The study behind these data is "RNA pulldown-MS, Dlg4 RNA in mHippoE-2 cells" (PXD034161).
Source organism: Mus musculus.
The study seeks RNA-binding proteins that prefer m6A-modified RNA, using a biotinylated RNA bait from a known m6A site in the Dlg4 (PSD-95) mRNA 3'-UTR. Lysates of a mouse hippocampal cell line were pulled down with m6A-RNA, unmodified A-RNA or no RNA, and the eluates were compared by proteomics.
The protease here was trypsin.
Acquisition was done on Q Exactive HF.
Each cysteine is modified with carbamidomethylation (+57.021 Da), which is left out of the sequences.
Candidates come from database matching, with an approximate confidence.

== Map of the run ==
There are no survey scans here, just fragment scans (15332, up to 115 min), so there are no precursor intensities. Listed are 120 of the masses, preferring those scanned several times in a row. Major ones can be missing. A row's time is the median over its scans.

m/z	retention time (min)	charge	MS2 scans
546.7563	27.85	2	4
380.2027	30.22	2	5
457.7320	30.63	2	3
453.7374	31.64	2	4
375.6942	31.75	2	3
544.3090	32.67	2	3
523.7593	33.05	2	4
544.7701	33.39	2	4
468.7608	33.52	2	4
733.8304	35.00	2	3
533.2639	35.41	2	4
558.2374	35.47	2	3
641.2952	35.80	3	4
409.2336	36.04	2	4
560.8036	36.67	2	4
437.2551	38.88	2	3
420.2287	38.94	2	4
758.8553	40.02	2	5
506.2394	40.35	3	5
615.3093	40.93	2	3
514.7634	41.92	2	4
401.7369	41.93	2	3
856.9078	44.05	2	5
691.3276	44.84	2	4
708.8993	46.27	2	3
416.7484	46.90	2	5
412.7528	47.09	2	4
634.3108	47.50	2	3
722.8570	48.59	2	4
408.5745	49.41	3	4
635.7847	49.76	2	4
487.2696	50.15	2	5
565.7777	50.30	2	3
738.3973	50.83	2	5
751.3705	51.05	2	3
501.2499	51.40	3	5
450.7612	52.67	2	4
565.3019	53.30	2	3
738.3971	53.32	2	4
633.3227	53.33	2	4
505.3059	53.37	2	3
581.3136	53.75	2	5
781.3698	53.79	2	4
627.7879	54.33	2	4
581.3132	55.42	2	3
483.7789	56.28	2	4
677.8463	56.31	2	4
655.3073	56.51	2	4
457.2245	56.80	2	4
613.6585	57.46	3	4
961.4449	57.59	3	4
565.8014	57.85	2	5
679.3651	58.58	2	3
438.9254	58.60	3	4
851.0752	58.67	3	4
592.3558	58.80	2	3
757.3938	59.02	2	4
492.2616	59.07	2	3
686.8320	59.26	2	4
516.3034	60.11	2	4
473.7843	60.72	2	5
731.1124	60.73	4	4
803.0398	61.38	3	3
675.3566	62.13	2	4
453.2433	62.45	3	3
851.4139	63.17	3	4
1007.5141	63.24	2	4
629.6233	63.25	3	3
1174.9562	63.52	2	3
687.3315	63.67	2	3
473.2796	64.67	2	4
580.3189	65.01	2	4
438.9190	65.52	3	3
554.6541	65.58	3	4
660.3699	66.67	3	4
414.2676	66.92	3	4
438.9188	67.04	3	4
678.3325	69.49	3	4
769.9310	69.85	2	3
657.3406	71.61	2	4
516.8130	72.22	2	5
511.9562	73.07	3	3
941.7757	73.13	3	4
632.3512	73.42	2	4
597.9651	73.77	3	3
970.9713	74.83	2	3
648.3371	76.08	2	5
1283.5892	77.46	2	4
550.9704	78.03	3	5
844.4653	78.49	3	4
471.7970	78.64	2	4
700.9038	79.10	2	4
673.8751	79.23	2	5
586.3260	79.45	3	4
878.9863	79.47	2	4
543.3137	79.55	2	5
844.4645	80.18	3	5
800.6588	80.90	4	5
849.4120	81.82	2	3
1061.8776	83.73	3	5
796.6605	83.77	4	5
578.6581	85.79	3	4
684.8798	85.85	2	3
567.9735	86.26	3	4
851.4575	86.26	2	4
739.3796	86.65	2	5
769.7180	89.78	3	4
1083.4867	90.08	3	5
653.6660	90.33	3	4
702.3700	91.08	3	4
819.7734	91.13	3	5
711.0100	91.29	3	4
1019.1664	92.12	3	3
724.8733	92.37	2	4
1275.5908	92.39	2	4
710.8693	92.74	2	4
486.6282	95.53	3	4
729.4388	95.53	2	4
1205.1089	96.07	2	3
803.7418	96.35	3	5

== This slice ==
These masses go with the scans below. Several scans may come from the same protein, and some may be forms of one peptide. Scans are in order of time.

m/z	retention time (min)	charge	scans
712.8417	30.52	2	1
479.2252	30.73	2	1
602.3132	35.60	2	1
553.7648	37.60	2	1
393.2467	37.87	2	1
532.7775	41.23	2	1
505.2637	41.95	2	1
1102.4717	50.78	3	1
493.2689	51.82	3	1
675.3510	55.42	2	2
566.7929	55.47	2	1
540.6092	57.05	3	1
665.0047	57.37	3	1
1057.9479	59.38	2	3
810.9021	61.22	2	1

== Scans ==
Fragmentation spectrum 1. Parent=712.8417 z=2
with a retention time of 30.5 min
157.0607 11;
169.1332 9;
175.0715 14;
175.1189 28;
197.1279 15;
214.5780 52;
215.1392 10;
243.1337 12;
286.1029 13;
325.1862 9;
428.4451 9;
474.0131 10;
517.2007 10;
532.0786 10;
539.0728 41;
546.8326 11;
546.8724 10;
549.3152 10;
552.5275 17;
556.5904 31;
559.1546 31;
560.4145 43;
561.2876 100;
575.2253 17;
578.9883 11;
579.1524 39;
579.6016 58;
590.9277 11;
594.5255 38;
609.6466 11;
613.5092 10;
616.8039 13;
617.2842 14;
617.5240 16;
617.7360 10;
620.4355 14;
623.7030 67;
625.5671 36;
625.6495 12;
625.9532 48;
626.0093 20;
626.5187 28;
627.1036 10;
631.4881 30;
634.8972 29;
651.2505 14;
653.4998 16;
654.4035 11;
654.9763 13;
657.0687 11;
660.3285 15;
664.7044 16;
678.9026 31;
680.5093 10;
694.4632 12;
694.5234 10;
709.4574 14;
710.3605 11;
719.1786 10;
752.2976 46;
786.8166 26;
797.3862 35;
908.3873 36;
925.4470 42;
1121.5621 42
Peak annotations: y1 +R 175.1189; y5 660.3285; y6 +H 797.3862; y7 +Q 925.4470; y9 +PV 1121.5621; y9^2 561.2876; b2 +SS 175.0715; y10-H2O^2 616.8039; b2-H2O 157.0607; b3-H2O 286.1029; int. PVQ 325.1862
Likeliest peptide: SSEPVQHEENIR (99%)
Source protein: Tight junction protein 2 (Tjp2, Q9Z0U1)

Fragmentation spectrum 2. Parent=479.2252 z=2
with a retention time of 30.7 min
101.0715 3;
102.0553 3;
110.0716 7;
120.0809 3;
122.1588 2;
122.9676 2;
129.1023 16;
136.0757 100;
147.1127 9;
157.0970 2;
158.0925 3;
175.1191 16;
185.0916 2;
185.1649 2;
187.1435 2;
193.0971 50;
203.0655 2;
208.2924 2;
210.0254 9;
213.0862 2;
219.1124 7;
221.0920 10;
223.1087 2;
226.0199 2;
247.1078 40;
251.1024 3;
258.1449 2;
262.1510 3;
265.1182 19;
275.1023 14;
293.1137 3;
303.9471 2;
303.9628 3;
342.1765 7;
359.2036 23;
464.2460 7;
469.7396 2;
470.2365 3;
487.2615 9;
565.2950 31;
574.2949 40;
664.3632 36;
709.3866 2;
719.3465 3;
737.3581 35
Peak annotations: y1 +R 175.1191; y2 +S 262.1510; y3 +P 359.2036; y4 +Q 487.2615; y5 +S 574.2949; y6 +Y 737.3581; b2 +GY 221.0920; y1-NH3 158.0925; y3-NH3 342.1765; y4-NH3 470.2365; y6-H2O 719.3465; a2 193.0971; int. PS-CO 157.0970; int. PS 185.0916; int. YS-CO 223.1087; int. YS 251.1024; imm. Q 101.0715; imm. Y 136.0757
Likeliest peptide: GYYSQPSR (99%)
Source protein: Tight junction protein 2 (Tjp2, Q9Z0U1)

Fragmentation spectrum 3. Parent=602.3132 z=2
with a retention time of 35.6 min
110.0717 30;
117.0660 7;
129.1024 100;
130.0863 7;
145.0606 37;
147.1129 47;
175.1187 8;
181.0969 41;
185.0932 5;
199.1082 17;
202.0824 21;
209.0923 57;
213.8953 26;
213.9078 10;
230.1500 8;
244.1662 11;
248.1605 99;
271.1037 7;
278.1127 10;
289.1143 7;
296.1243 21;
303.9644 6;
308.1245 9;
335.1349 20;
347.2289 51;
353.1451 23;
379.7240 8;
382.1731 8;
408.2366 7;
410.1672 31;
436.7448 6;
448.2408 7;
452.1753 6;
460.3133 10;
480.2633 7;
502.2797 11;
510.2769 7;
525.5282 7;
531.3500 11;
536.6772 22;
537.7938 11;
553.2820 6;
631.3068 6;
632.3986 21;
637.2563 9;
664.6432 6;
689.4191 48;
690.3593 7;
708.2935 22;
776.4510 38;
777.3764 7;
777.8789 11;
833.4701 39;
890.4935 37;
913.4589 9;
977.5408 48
Peak annotations: y1 +K 147.1129; y2 +T 248.1605; y3 +V 347.2289; y4 +L 460.3133; y5 +A 531.3500; y6 +T 632.3986; y7 +G 689.4191; y8 +S 776.4510; y9 +G 833.4701; y10 +G 890.4935; y12^2 +PS 537.7938; y1-H2O 129.1024; y1-NH3 130.0863; y2-H2O 230.1500; y8-H2O^2 379.7240; y9-H2O^2 408.2366; y10-H2O^2 436.7448; y11-H2O^2 480.2633; b2-H2O 209.0923; b3-H2O 296.1243; b4-H2O 353.1451; b5-H2O 410.1672; a2 199.1082; int. SG-CO 117.0660; int. SG 145.0606; int. PS 185.0932; int. SGG 202.0824; int. SGGS 289.1143
Likeliest peptide: EPSGGSGTALVTK (99%)
Source protein: mRNA decay activator protein ZFP36L2 (Zfp36l2, P23949)

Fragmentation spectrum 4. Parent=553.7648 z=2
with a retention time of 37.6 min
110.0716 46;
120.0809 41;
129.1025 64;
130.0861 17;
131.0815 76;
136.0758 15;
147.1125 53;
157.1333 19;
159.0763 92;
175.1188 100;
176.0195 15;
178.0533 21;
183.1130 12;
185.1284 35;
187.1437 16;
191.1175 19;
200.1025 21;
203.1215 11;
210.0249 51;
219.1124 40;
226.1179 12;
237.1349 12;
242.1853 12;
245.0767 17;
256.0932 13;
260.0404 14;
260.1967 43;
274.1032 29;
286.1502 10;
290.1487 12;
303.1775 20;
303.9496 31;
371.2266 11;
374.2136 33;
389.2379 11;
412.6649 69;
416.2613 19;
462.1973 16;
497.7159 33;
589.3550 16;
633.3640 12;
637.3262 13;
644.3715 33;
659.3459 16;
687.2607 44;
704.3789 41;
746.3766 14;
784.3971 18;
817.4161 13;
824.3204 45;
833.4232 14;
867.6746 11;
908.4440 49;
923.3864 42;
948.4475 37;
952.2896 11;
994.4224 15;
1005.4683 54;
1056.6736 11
Peak annotations: y1 +K 147.1125; y2 +L 260.1967; y3 +E 389.2379; y5 +TV 589.3550; y6 +D 704.3789; y7 +E 833.4232; y8 +D 948.4475; y9 +G 1005.4683; b2 +TG 159.0763; b3 +D 274.1032; y1-H2O 129.1025; y1-NH3 130.0861; y2-H2O 242.1853; y3-H2O 371.2266; b3-H2O 256.0932; a2 131.0815
Likeliest peptide: TGDEDTVELK (99%)
Source protein: CDK5 regulatory subunit-associated protein 2 (Cdk5rap2, Q8K389)

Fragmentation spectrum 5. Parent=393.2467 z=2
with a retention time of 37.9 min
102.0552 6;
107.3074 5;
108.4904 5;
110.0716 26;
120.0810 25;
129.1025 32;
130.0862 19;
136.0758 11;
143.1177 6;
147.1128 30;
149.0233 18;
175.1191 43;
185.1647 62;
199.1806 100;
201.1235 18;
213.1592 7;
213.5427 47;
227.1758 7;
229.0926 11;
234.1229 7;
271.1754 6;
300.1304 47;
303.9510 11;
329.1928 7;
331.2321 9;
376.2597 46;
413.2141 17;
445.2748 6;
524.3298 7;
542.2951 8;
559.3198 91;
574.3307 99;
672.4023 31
Peak annotations: y1 +K 147.1128; y3 +AI 331.2321; y4 +N 445.2748; y5 +N 559.3198; y6 +I 672.4023; b2 +LI 227.1758; y1-H2O 129.1025; y1-NH3 130.0862; y5-NH3 542.2951; a2 199.1806; int. NNA 300.1304; int. INNA 413.2141
Likeliest peptide: LINNAIK (85%); LLNNAIK (10%)
Leucine and isoleucine cannot be told apart here.
Source protein: AP-2 complex subunit alpha-1 (Ap2a1, P17426) (or a close relative)

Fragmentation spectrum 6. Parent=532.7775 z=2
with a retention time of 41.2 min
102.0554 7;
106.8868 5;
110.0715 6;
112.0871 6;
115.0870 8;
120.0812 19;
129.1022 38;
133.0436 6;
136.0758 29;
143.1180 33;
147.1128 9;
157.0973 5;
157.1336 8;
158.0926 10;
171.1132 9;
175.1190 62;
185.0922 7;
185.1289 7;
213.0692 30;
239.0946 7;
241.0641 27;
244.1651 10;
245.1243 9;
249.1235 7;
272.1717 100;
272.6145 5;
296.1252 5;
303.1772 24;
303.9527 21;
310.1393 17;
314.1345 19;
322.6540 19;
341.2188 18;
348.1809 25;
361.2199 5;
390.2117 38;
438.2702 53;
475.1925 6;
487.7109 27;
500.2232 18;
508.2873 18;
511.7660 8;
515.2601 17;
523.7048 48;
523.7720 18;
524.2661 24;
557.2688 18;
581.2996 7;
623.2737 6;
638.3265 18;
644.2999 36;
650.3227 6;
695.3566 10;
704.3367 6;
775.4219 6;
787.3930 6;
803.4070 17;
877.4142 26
Peak annotations: y1 +R 175.1190; y3 +VS 361.2199; y4 +F 508.2873; y6^2 +RD 390.2117; b2 +GL 171.1132; b5 +DRD 557.2688; b6 +F 704.3367; b7 +V 803.4070; y1-NH3 158.0926; y2-NH3 245.1243; y7-NH3 877.4142; a2 143.1180; p-H2O^2 523.7720; p-NH3^2 524.2661; imm. R-NH3 112.0871; imm. F 120.0812
Likeliest peptide: GLDRDFVSR (99%)
Source protein: Tight junction protein 2 (Tjp2, Q9Z0U1)

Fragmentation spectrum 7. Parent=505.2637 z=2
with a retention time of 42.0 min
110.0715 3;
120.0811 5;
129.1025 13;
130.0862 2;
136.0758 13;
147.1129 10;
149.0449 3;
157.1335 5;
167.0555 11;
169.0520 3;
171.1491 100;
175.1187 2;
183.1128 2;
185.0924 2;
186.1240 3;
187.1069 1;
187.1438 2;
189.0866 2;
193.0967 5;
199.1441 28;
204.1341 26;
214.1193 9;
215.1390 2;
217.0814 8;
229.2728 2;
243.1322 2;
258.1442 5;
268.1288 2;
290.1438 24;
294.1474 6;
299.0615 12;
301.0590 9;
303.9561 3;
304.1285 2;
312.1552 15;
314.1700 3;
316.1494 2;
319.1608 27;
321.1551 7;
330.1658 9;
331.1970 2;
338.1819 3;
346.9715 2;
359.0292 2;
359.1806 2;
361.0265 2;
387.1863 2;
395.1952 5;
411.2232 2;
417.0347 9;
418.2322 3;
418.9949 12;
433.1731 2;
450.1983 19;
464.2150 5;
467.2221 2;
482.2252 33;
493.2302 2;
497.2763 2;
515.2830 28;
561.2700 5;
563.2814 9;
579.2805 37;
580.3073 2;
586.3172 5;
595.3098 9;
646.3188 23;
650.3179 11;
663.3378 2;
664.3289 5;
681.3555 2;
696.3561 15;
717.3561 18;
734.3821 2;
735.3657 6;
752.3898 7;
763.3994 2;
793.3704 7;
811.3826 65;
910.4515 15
Peak annotations: y1 +K 147.1129; y2 +G 204.1341; y3 +D 319.1608; y4 +Y 482.2252; y5 +L 595.3098; y6 +T 696.3561; y7 +D 811.3826; y8 +V 910.4515; b2 +VV 199.1441; b3 +D 314.1700; y1-H2O 129.1025; y1-NH3 130.0862; y2-H2O 186.1240; y2-NH3 187.1069; y4-H2O 464.2150; y7-H2O 793.3704; a2 171.1491; int. TL-CO 187.1438; int. DT-CO 189.0866; int. TL 215.1390; int. DT 217.0814; int. DTL-H2O 312.1552; int. VDT 316.1494; int. DTL 330.1658; int. DTLY 493.2302; imm. Y 136.0758
Likeliest peptide: VVDTLYDGK (99%)
Source protein: Tight junction protein 2 (Tjp2, Q9Z0U1)

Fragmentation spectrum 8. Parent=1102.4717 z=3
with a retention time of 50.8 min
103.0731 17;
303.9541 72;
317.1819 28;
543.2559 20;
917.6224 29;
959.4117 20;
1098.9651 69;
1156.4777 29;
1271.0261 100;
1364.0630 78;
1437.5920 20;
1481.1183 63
Peak annotations: y19^2 1098.9651; y22^2 +TQD 1271.0261; y23^2 +W 1364.0630; y24^2 +F 1437.5920; y25^2 +S 1481.1183; b20^2 1156.4777
Likeliest peptide: STGVSFWTQDSDENEQERQSDTEDGSSKR (60%); other (40%)
Source protein: Protein phosphatase 1 regulatory subunit 12A (Ppp1r12a, Q9DBR7), if the peptide is right

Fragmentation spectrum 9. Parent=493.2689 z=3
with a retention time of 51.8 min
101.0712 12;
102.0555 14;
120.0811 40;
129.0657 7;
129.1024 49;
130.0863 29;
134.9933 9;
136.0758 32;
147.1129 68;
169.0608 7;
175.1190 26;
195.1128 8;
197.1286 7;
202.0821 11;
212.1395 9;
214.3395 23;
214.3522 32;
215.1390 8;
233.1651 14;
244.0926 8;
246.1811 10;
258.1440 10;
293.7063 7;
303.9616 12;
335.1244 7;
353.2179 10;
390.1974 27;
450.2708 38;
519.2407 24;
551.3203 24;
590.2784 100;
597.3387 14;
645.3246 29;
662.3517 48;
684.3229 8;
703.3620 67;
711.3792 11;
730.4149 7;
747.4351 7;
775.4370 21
Peak annotations: y1 +K 147.1129; y3 +NE 390.1974; y4 +E 519.2407; y5 +A 590.2784; y6 +L 703.3620; b5 662.3517; b6 +I 775.4370; y1-H2O 129.1024; y1-NH3 130.0863; y2-H2O 258.1440; b5-NH3 645.3246; a6 747.4351; int. EN 244.0926; imm. Q 101.0712; imm. E 102.0555; imm. Y 136.0758
Likeliest peptide: KLYEQILAENEK (99%)
Source protein: Protein phosphatase 1 regulatory subunit 12A (Ppp1r12a, Q9DBR7)

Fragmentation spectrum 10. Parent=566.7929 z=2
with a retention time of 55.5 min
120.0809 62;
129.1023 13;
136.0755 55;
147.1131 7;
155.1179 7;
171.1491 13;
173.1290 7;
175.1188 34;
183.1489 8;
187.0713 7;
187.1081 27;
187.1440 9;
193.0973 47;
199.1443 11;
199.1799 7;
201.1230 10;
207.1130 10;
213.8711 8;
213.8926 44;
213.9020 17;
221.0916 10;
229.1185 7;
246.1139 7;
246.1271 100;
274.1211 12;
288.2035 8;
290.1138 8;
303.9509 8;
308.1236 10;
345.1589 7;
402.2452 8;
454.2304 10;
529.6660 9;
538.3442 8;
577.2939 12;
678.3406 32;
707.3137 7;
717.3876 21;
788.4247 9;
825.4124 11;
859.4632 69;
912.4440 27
Peak annotations: y1 +R 175.1188; y3 +LN 402.2452; y6 +SLD 717.3876; y7 +A 788.4247; y8 +A 859.4632; b2 +CI 274.1211; b3 +A 345.1589; a2 246.1271
Likeliest peptide: CIAASLDLNR (99%)
Source protein: G2 and S phase-expressed protein 1 (Gtse1, Q8R080)

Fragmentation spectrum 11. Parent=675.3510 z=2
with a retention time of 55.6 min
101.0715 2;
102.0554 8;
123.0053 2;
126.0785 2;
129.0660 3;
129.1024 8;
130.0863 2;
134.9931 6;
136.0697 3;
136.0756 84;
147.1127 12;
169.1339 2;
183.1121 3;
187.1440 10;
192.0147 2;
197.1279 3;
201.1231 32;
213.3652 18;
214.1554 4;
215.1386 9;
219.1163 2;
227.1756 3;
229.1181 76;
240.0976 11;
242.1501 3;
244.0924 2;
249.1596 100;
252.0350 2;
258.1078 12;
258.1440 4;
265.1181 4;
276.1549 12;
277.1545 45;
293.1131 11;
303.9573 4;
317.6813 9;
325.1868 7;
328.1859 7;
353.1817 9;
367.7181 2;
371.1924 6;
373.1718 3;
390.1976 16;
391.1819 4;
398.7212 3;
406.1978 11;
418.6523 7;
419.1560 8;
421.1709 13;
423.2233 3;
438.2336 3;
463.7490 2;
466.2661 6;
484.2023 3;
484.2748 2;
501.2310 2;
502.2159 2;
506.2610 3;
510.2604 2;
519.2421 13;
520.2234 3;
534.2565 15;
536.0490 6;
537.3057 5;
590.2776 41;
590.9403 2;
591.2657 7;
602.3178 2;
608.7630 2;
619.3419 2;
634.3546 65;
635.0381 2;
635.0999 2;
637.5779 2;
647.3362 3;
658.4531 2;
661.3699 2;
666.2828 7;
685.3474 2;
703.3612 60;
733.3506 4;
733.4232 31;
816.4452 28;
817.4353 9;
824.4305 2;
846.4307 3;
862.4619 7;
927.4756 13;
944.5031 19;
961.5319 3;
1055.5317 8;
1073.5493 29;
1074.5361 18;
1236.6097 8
Against scan 9, the neutral mass is about 128.10 Da lighter. Recurring here: scan 9's y1, y3, y4, y5 and y6. Moved by the same mass: scan 9's b5 to 534.2565 (b4 here), b6 to 647.3362 (b5 here).
Peak annotations: y1 +K 147.1127; y2 +E 276.1549; y3 +N 390.1976; y4 +E 519.2421; y5 +A 590.2776; y6 +L 703.3612; y7 +I 816.4452; y8 +Q 944.5031; y9 +E 1073.5493; y10 +Y 1236.6097; b2 +LY 277.1545; b3 +E 406.1978; b4 +Q 534.2565; b5 +I 647.3362; b9 1074.5361; y1-H2O 129.1024; y1-NH3 130.0863; y2-H2O 258.1440; y3-NH3 373.1718; y4-H2O 501.2310; y4-NH3 502.2159; y6-H2O 685.3474; y8-NH3 927.4756; y8-H2O^2 463.7490; y9-H2O 1055.5317; a2 249.1596; a4 506.2610; a5 619.3419; int. QI-CO 214.1554; int. IL 227.1756; int. EQ-H2O 240.0976; int. QI 242.1501; int. EN 244.0924; int. EQ 258.1078; int. YE-CO 265.1181; int. YE 293.1131; int. EQI-H2O 353.1817; int. EQI 371.1924; int. YEQ 421.1709; int. EQIL 484.2748; imm. Q 101.0715; imm. E 102.0554; imm. Y 136.0756
Likeliest peptide: LYEQILAENEK (99%)
Source protein: Protein phosphatase 1 regulatory subunit 12A (Ppp1r12a, Q9DBR7)

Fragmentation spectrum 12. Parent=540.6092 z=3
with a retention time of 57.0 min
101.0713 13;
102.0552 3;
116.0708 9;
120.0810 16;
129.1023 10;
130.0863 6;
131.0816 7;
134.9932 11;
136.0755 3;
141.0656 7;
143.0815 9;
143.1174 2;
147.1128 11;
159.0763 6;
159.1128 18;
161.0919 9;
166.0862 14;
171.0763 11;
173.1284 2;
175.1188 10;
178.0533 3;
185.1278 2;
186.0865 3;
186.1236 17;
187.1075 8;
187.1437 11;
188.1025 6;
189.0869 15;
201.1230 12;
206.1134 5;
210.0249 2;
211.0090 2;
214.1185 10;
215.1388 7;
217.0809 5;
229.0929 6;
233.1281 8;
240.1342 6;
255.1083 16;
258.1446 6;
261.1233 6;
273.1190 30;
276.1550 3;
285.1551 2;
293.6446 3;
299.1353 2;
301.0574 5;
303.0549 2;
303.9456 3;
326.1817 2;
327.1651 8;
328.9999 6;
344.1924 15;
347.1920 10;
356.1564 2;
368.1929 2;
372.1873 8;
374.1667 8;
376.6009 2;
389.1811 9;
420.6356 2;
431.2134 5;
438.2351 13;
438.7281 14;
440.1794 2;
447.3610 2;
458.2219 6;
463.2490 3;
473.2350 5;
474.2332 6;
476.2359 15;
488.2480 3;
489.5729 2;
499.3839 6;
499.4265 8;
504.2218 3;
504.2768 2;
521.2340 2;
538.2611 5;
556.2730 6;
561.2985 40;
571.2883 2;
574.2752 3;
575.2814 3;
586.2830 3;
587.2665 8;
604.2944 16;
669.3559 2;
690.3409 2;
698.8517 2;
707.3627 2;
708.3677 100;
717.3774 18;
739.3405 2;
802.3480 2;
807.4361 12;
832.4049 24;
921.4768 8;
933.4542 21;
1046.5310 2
Peak annotations: y1 +K 147.1128; y2 +E 276.1550; y3 +A 347.1920; y4 +E 476.2359; y5 +Q 604.2944; y6 +L 717.3774; y7 +D 832.4049; y8 +T 933.4542; y9 +L 1046.5310; b2 +ST 189.0869; b4 +QG 374.1667; b5 +V 473.2350; y1-H2O 129.1023; y1-NH3 130.0863; y2-H2O 258.1446; y4-H2O 458.2219; y5-H2O 586.2830; y5-NH3 587.2665; y5-H2O^2 293.6446; y13-H2O^2 707.3627; b2-H2O 171.0763; b3-H2O 299.1353; b4-H2O 356.1564; b6-H2O 556.2730; b7-H2O 669.3559; a2 161.0919; int. QGV 285.1551; int. TLTD 431.2134; imm. Q 101.0713; imm. E 102.0552
Likeliest peptide: STQGVTLTDLQEAEK (99%)
Source protein: Protein phosphatase 1 regulatory subunit 12A (Ppp1r12a, Q9DBR7) (or a close relative)

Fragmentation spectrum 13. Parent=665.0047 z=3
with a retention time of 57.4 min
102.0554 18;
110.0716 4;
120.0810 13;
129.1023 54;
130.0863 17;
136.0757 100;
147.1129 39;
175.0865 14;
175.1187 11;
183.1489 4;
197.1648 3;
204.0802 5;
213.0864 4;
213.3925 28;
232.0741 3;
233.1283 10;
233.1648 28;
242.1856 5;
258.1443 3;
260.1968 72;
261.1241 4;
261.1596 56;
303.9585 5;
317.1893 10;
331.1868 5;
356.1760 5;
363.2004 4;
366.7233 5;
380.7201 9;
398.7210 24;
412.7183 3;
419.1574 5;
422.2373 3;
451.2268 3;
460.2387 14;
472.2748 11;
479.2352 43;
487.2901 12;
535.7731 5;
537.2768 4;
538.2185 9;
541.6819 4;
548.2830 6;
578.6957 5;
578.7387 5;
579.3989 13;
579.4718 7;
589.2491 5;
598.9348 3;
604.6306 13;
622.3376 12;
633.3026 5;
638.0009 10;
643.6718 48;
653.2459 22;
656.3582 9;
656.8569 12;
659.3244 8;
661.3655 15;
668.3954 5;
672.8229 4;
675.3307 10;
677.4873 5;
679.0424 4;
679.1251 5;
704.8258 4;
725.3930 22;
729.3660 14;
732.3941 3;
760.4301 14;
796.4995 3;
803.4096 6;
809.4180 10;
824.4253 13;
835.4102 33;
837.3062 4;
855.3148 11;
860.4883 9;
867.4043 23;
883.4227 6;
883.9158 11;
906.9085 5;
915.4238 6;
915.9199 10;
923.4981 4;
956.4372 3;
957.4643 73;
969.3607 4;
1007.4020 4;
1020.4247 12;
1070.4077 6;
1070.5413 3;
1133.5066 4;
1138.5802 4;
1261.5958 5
Peak annotations: y1 +K 147.1129; y2 +L 260.1968; y4 +PD 472.2748; y6 +M[Oxidation]L 732.3941; y7 +K 860.4883; y8^2 +L 487.2901; b5 633.3026; b8 +EEE 1020.4247; b9 +L 1133.5066; b10 +K 1261.5958; b11^2 +M[Oxidation] 704.8258; b14^2 +LPD 867.4043; y1-H2O 129.1023; y1-NH3 130.0863; y2-H2O 242.1856; y6-CH4SO 668.3954; y7-NH3^2 422.2373; b15-NH3^2 915.4238; p-CH4SO^3 643.6718; p-NH3^3 659.3244; imm. E 102.0554; b15-NH3^2+i 915.9199
Likeliest peptide: RISEM[Oxidation]EEELKM[Oxidation]LPDLK (99%)
Source protein: Protein phosphatase 1 regulatory subunit 12A (Ppp1r12a, Q9DBR7)

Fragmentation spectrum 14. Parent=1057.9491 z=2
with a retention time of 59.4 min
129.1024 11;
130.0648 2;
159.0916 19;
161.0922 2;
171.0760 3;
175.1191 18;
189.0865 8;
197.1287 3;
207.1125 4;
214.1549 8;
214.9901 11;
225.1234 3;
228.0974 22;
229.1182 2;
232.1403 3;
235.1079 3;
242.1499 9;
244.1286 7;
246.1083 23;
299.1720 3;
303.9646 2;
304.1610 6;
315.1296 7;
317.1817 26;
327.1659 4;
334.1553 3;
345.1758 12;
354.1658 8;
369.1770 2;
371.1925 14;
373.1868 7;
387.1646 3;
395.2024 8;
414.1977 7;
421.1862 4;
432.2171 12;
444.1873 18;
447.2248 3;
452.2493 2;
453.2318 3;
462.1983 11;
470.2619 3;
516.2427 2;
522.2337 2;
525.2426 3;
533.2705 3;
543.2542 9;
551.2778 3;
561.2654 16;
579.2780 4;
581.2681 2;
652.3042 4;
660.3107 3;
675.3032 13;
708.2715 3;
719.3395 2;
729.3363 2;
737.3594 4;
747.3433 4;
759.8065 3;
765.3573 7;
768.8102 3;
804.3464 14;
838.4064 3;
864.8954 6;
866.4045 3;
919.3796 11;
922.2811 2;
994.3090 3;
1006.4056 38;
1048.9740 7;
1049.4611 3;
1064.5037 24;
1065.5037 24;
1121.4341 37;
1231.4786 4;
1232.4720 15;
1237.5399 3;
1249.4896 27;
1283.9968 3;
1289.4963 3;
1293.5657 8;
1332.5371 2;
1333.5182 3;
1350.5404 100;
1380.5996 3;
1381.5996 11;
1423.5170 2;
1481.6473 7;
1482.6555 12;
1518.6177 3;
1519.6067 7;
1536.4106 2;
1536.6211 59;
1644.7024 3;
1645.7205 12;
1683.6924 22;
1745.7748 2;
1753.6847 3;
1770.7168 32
Peak annotations: y1 +R 175.1191; y2 +E 304.1610; y4 +EQ 561.2654; y5 +N 675.3032; y6 +E 804.3464; y7 +D 919.3796; y8 +S 1006.4056; y9 +D 1121.4341; y10 +Q 1249.4896; y11 +T 1350.5404; y12 +W 1536.6211; y12^2 768.8102; y14 +SF 1770.7168; b2 +ST 189.0865; b3 +G 246.1083; b4 +V 345.1758; b6 +SF 579.2780; b7 +W 765.3573; b8 +T 866.4045; b15 1683.6924; y4-H2O 543.2542; y10-H2O 1231.4786; y10-NH3 1232.4720; y11-H2O 1332.5371; y11-NH3 1333.5182; y12-H2O 1518.6177; y12-NH3 1519.6067; y12-H2O^2 759.8065; y14-NH3 1753.6847; b2-H2O 171.0760; b3-H2O 228.0974; b4-H2O 327.1659; b5-H2O 414.1977; b7-H2O 747.3433; a2 161.0922; a4 317.1817; a7 737.3594; a8 838.4064; int. SF-CO 207.1125; int. SF 235.1079; int. GVS 244.1286; int. FW 334.1553; int. SFW 421.1862; int. SFWT 522.2337; imm. W 159.0916
Likeliest peptide: STGVSFWTQDSDENEQER (99%)
Source protein: Protein phosphatase 1 regulatory subunit 12A (Ppp1r12a, Q9DBR7)

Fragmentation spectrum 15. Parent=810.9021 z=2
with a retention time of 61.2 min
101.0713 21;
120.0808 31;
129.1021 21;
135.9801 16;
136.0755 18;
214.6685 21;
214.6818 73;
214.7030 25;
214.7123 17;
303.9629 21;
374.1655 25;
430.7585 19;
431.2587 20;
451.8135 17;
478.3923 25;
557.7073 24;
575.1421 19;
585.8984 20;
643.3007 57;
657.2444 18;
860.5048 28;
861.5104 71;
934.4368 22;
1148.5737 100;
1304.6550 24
Peak annotations: y8 934.4368; y10 +TL 1148.5737; y12 +GV 1304.6550; b4 374.1655; y1-H2O 129.1021; imm. Q 101.0713
Likeliest peptide: STQGVTLTDLQ[Deamidated]EAEK (80%); other (20%)
Source protein: Protein phosphatase 1 regulatory subunit 12A (Ppp1r12a, Q9DBR7) (or a close relative), if the peptide is right

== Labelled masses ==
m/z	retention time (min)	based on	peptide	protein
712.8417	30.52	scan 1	SSEPVQHEENIR	Tjp2
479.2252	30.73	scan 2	GYYSQPSR	Tjp2
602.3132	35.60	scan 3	EPSGGSGTALVTK	Zfp36l2
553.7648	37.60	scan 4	TGDEDTVELK	Cdk5rap2
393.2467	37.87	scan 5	LINNAIK	Ap2a1 (or a close relative)
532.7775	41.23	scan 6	GLDRDFVSR	Tjp2
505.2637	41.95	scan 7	VVDTLYDGK	Tjp2
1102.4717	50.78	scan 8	STGVSFWTQDSDENEQERQSDTEDGSSKR (uncertain)	Ppp1r12a, if the peptide is right
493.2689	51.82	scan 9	KLYEQILAENEK	Ppp1r12a
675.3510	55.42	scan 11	LYEQILAENEK	Ppp1r12a
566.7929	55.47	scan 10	CIAASLDLNR	Gtse1
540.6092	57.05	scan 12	STQGVTLTDLQEAEK	Ppp1r12a (or a close relative)
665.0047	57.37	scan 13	RISEM[Oxidation]EEELKM[Oxidation]LPDLK	Ppp1r12a
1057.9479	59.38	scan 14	STGVSFWTQDSDENEQER	Ppp1r12a
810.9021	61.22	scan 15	STQGVTLTDLQ[Deamidated]EAEK (uncertain)	Ppp1r12a (or a close relative), if the peptide is right

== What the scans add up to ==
- Scans 1, 2, 6 and 7: 4 peptides of Tight junction protein 2 (Tjp2, Q9Z0U1). These scans cover residues 198-206, 613-621, 934-945 and 1154-1161 of its 1167 residues.
- Scans 9, 11, 12, 13 and 14: 5 peptides of Protein phosphatase 1 regulatory subunit 12A (Ppp1r12a, Q9DBR7). These scans cover residues 693-707, 851-868, 933-944 and 992-1007 of its 1029 residues. 1 of the peptides could also come from a close relative. Scans 8 and 15 may belong here too.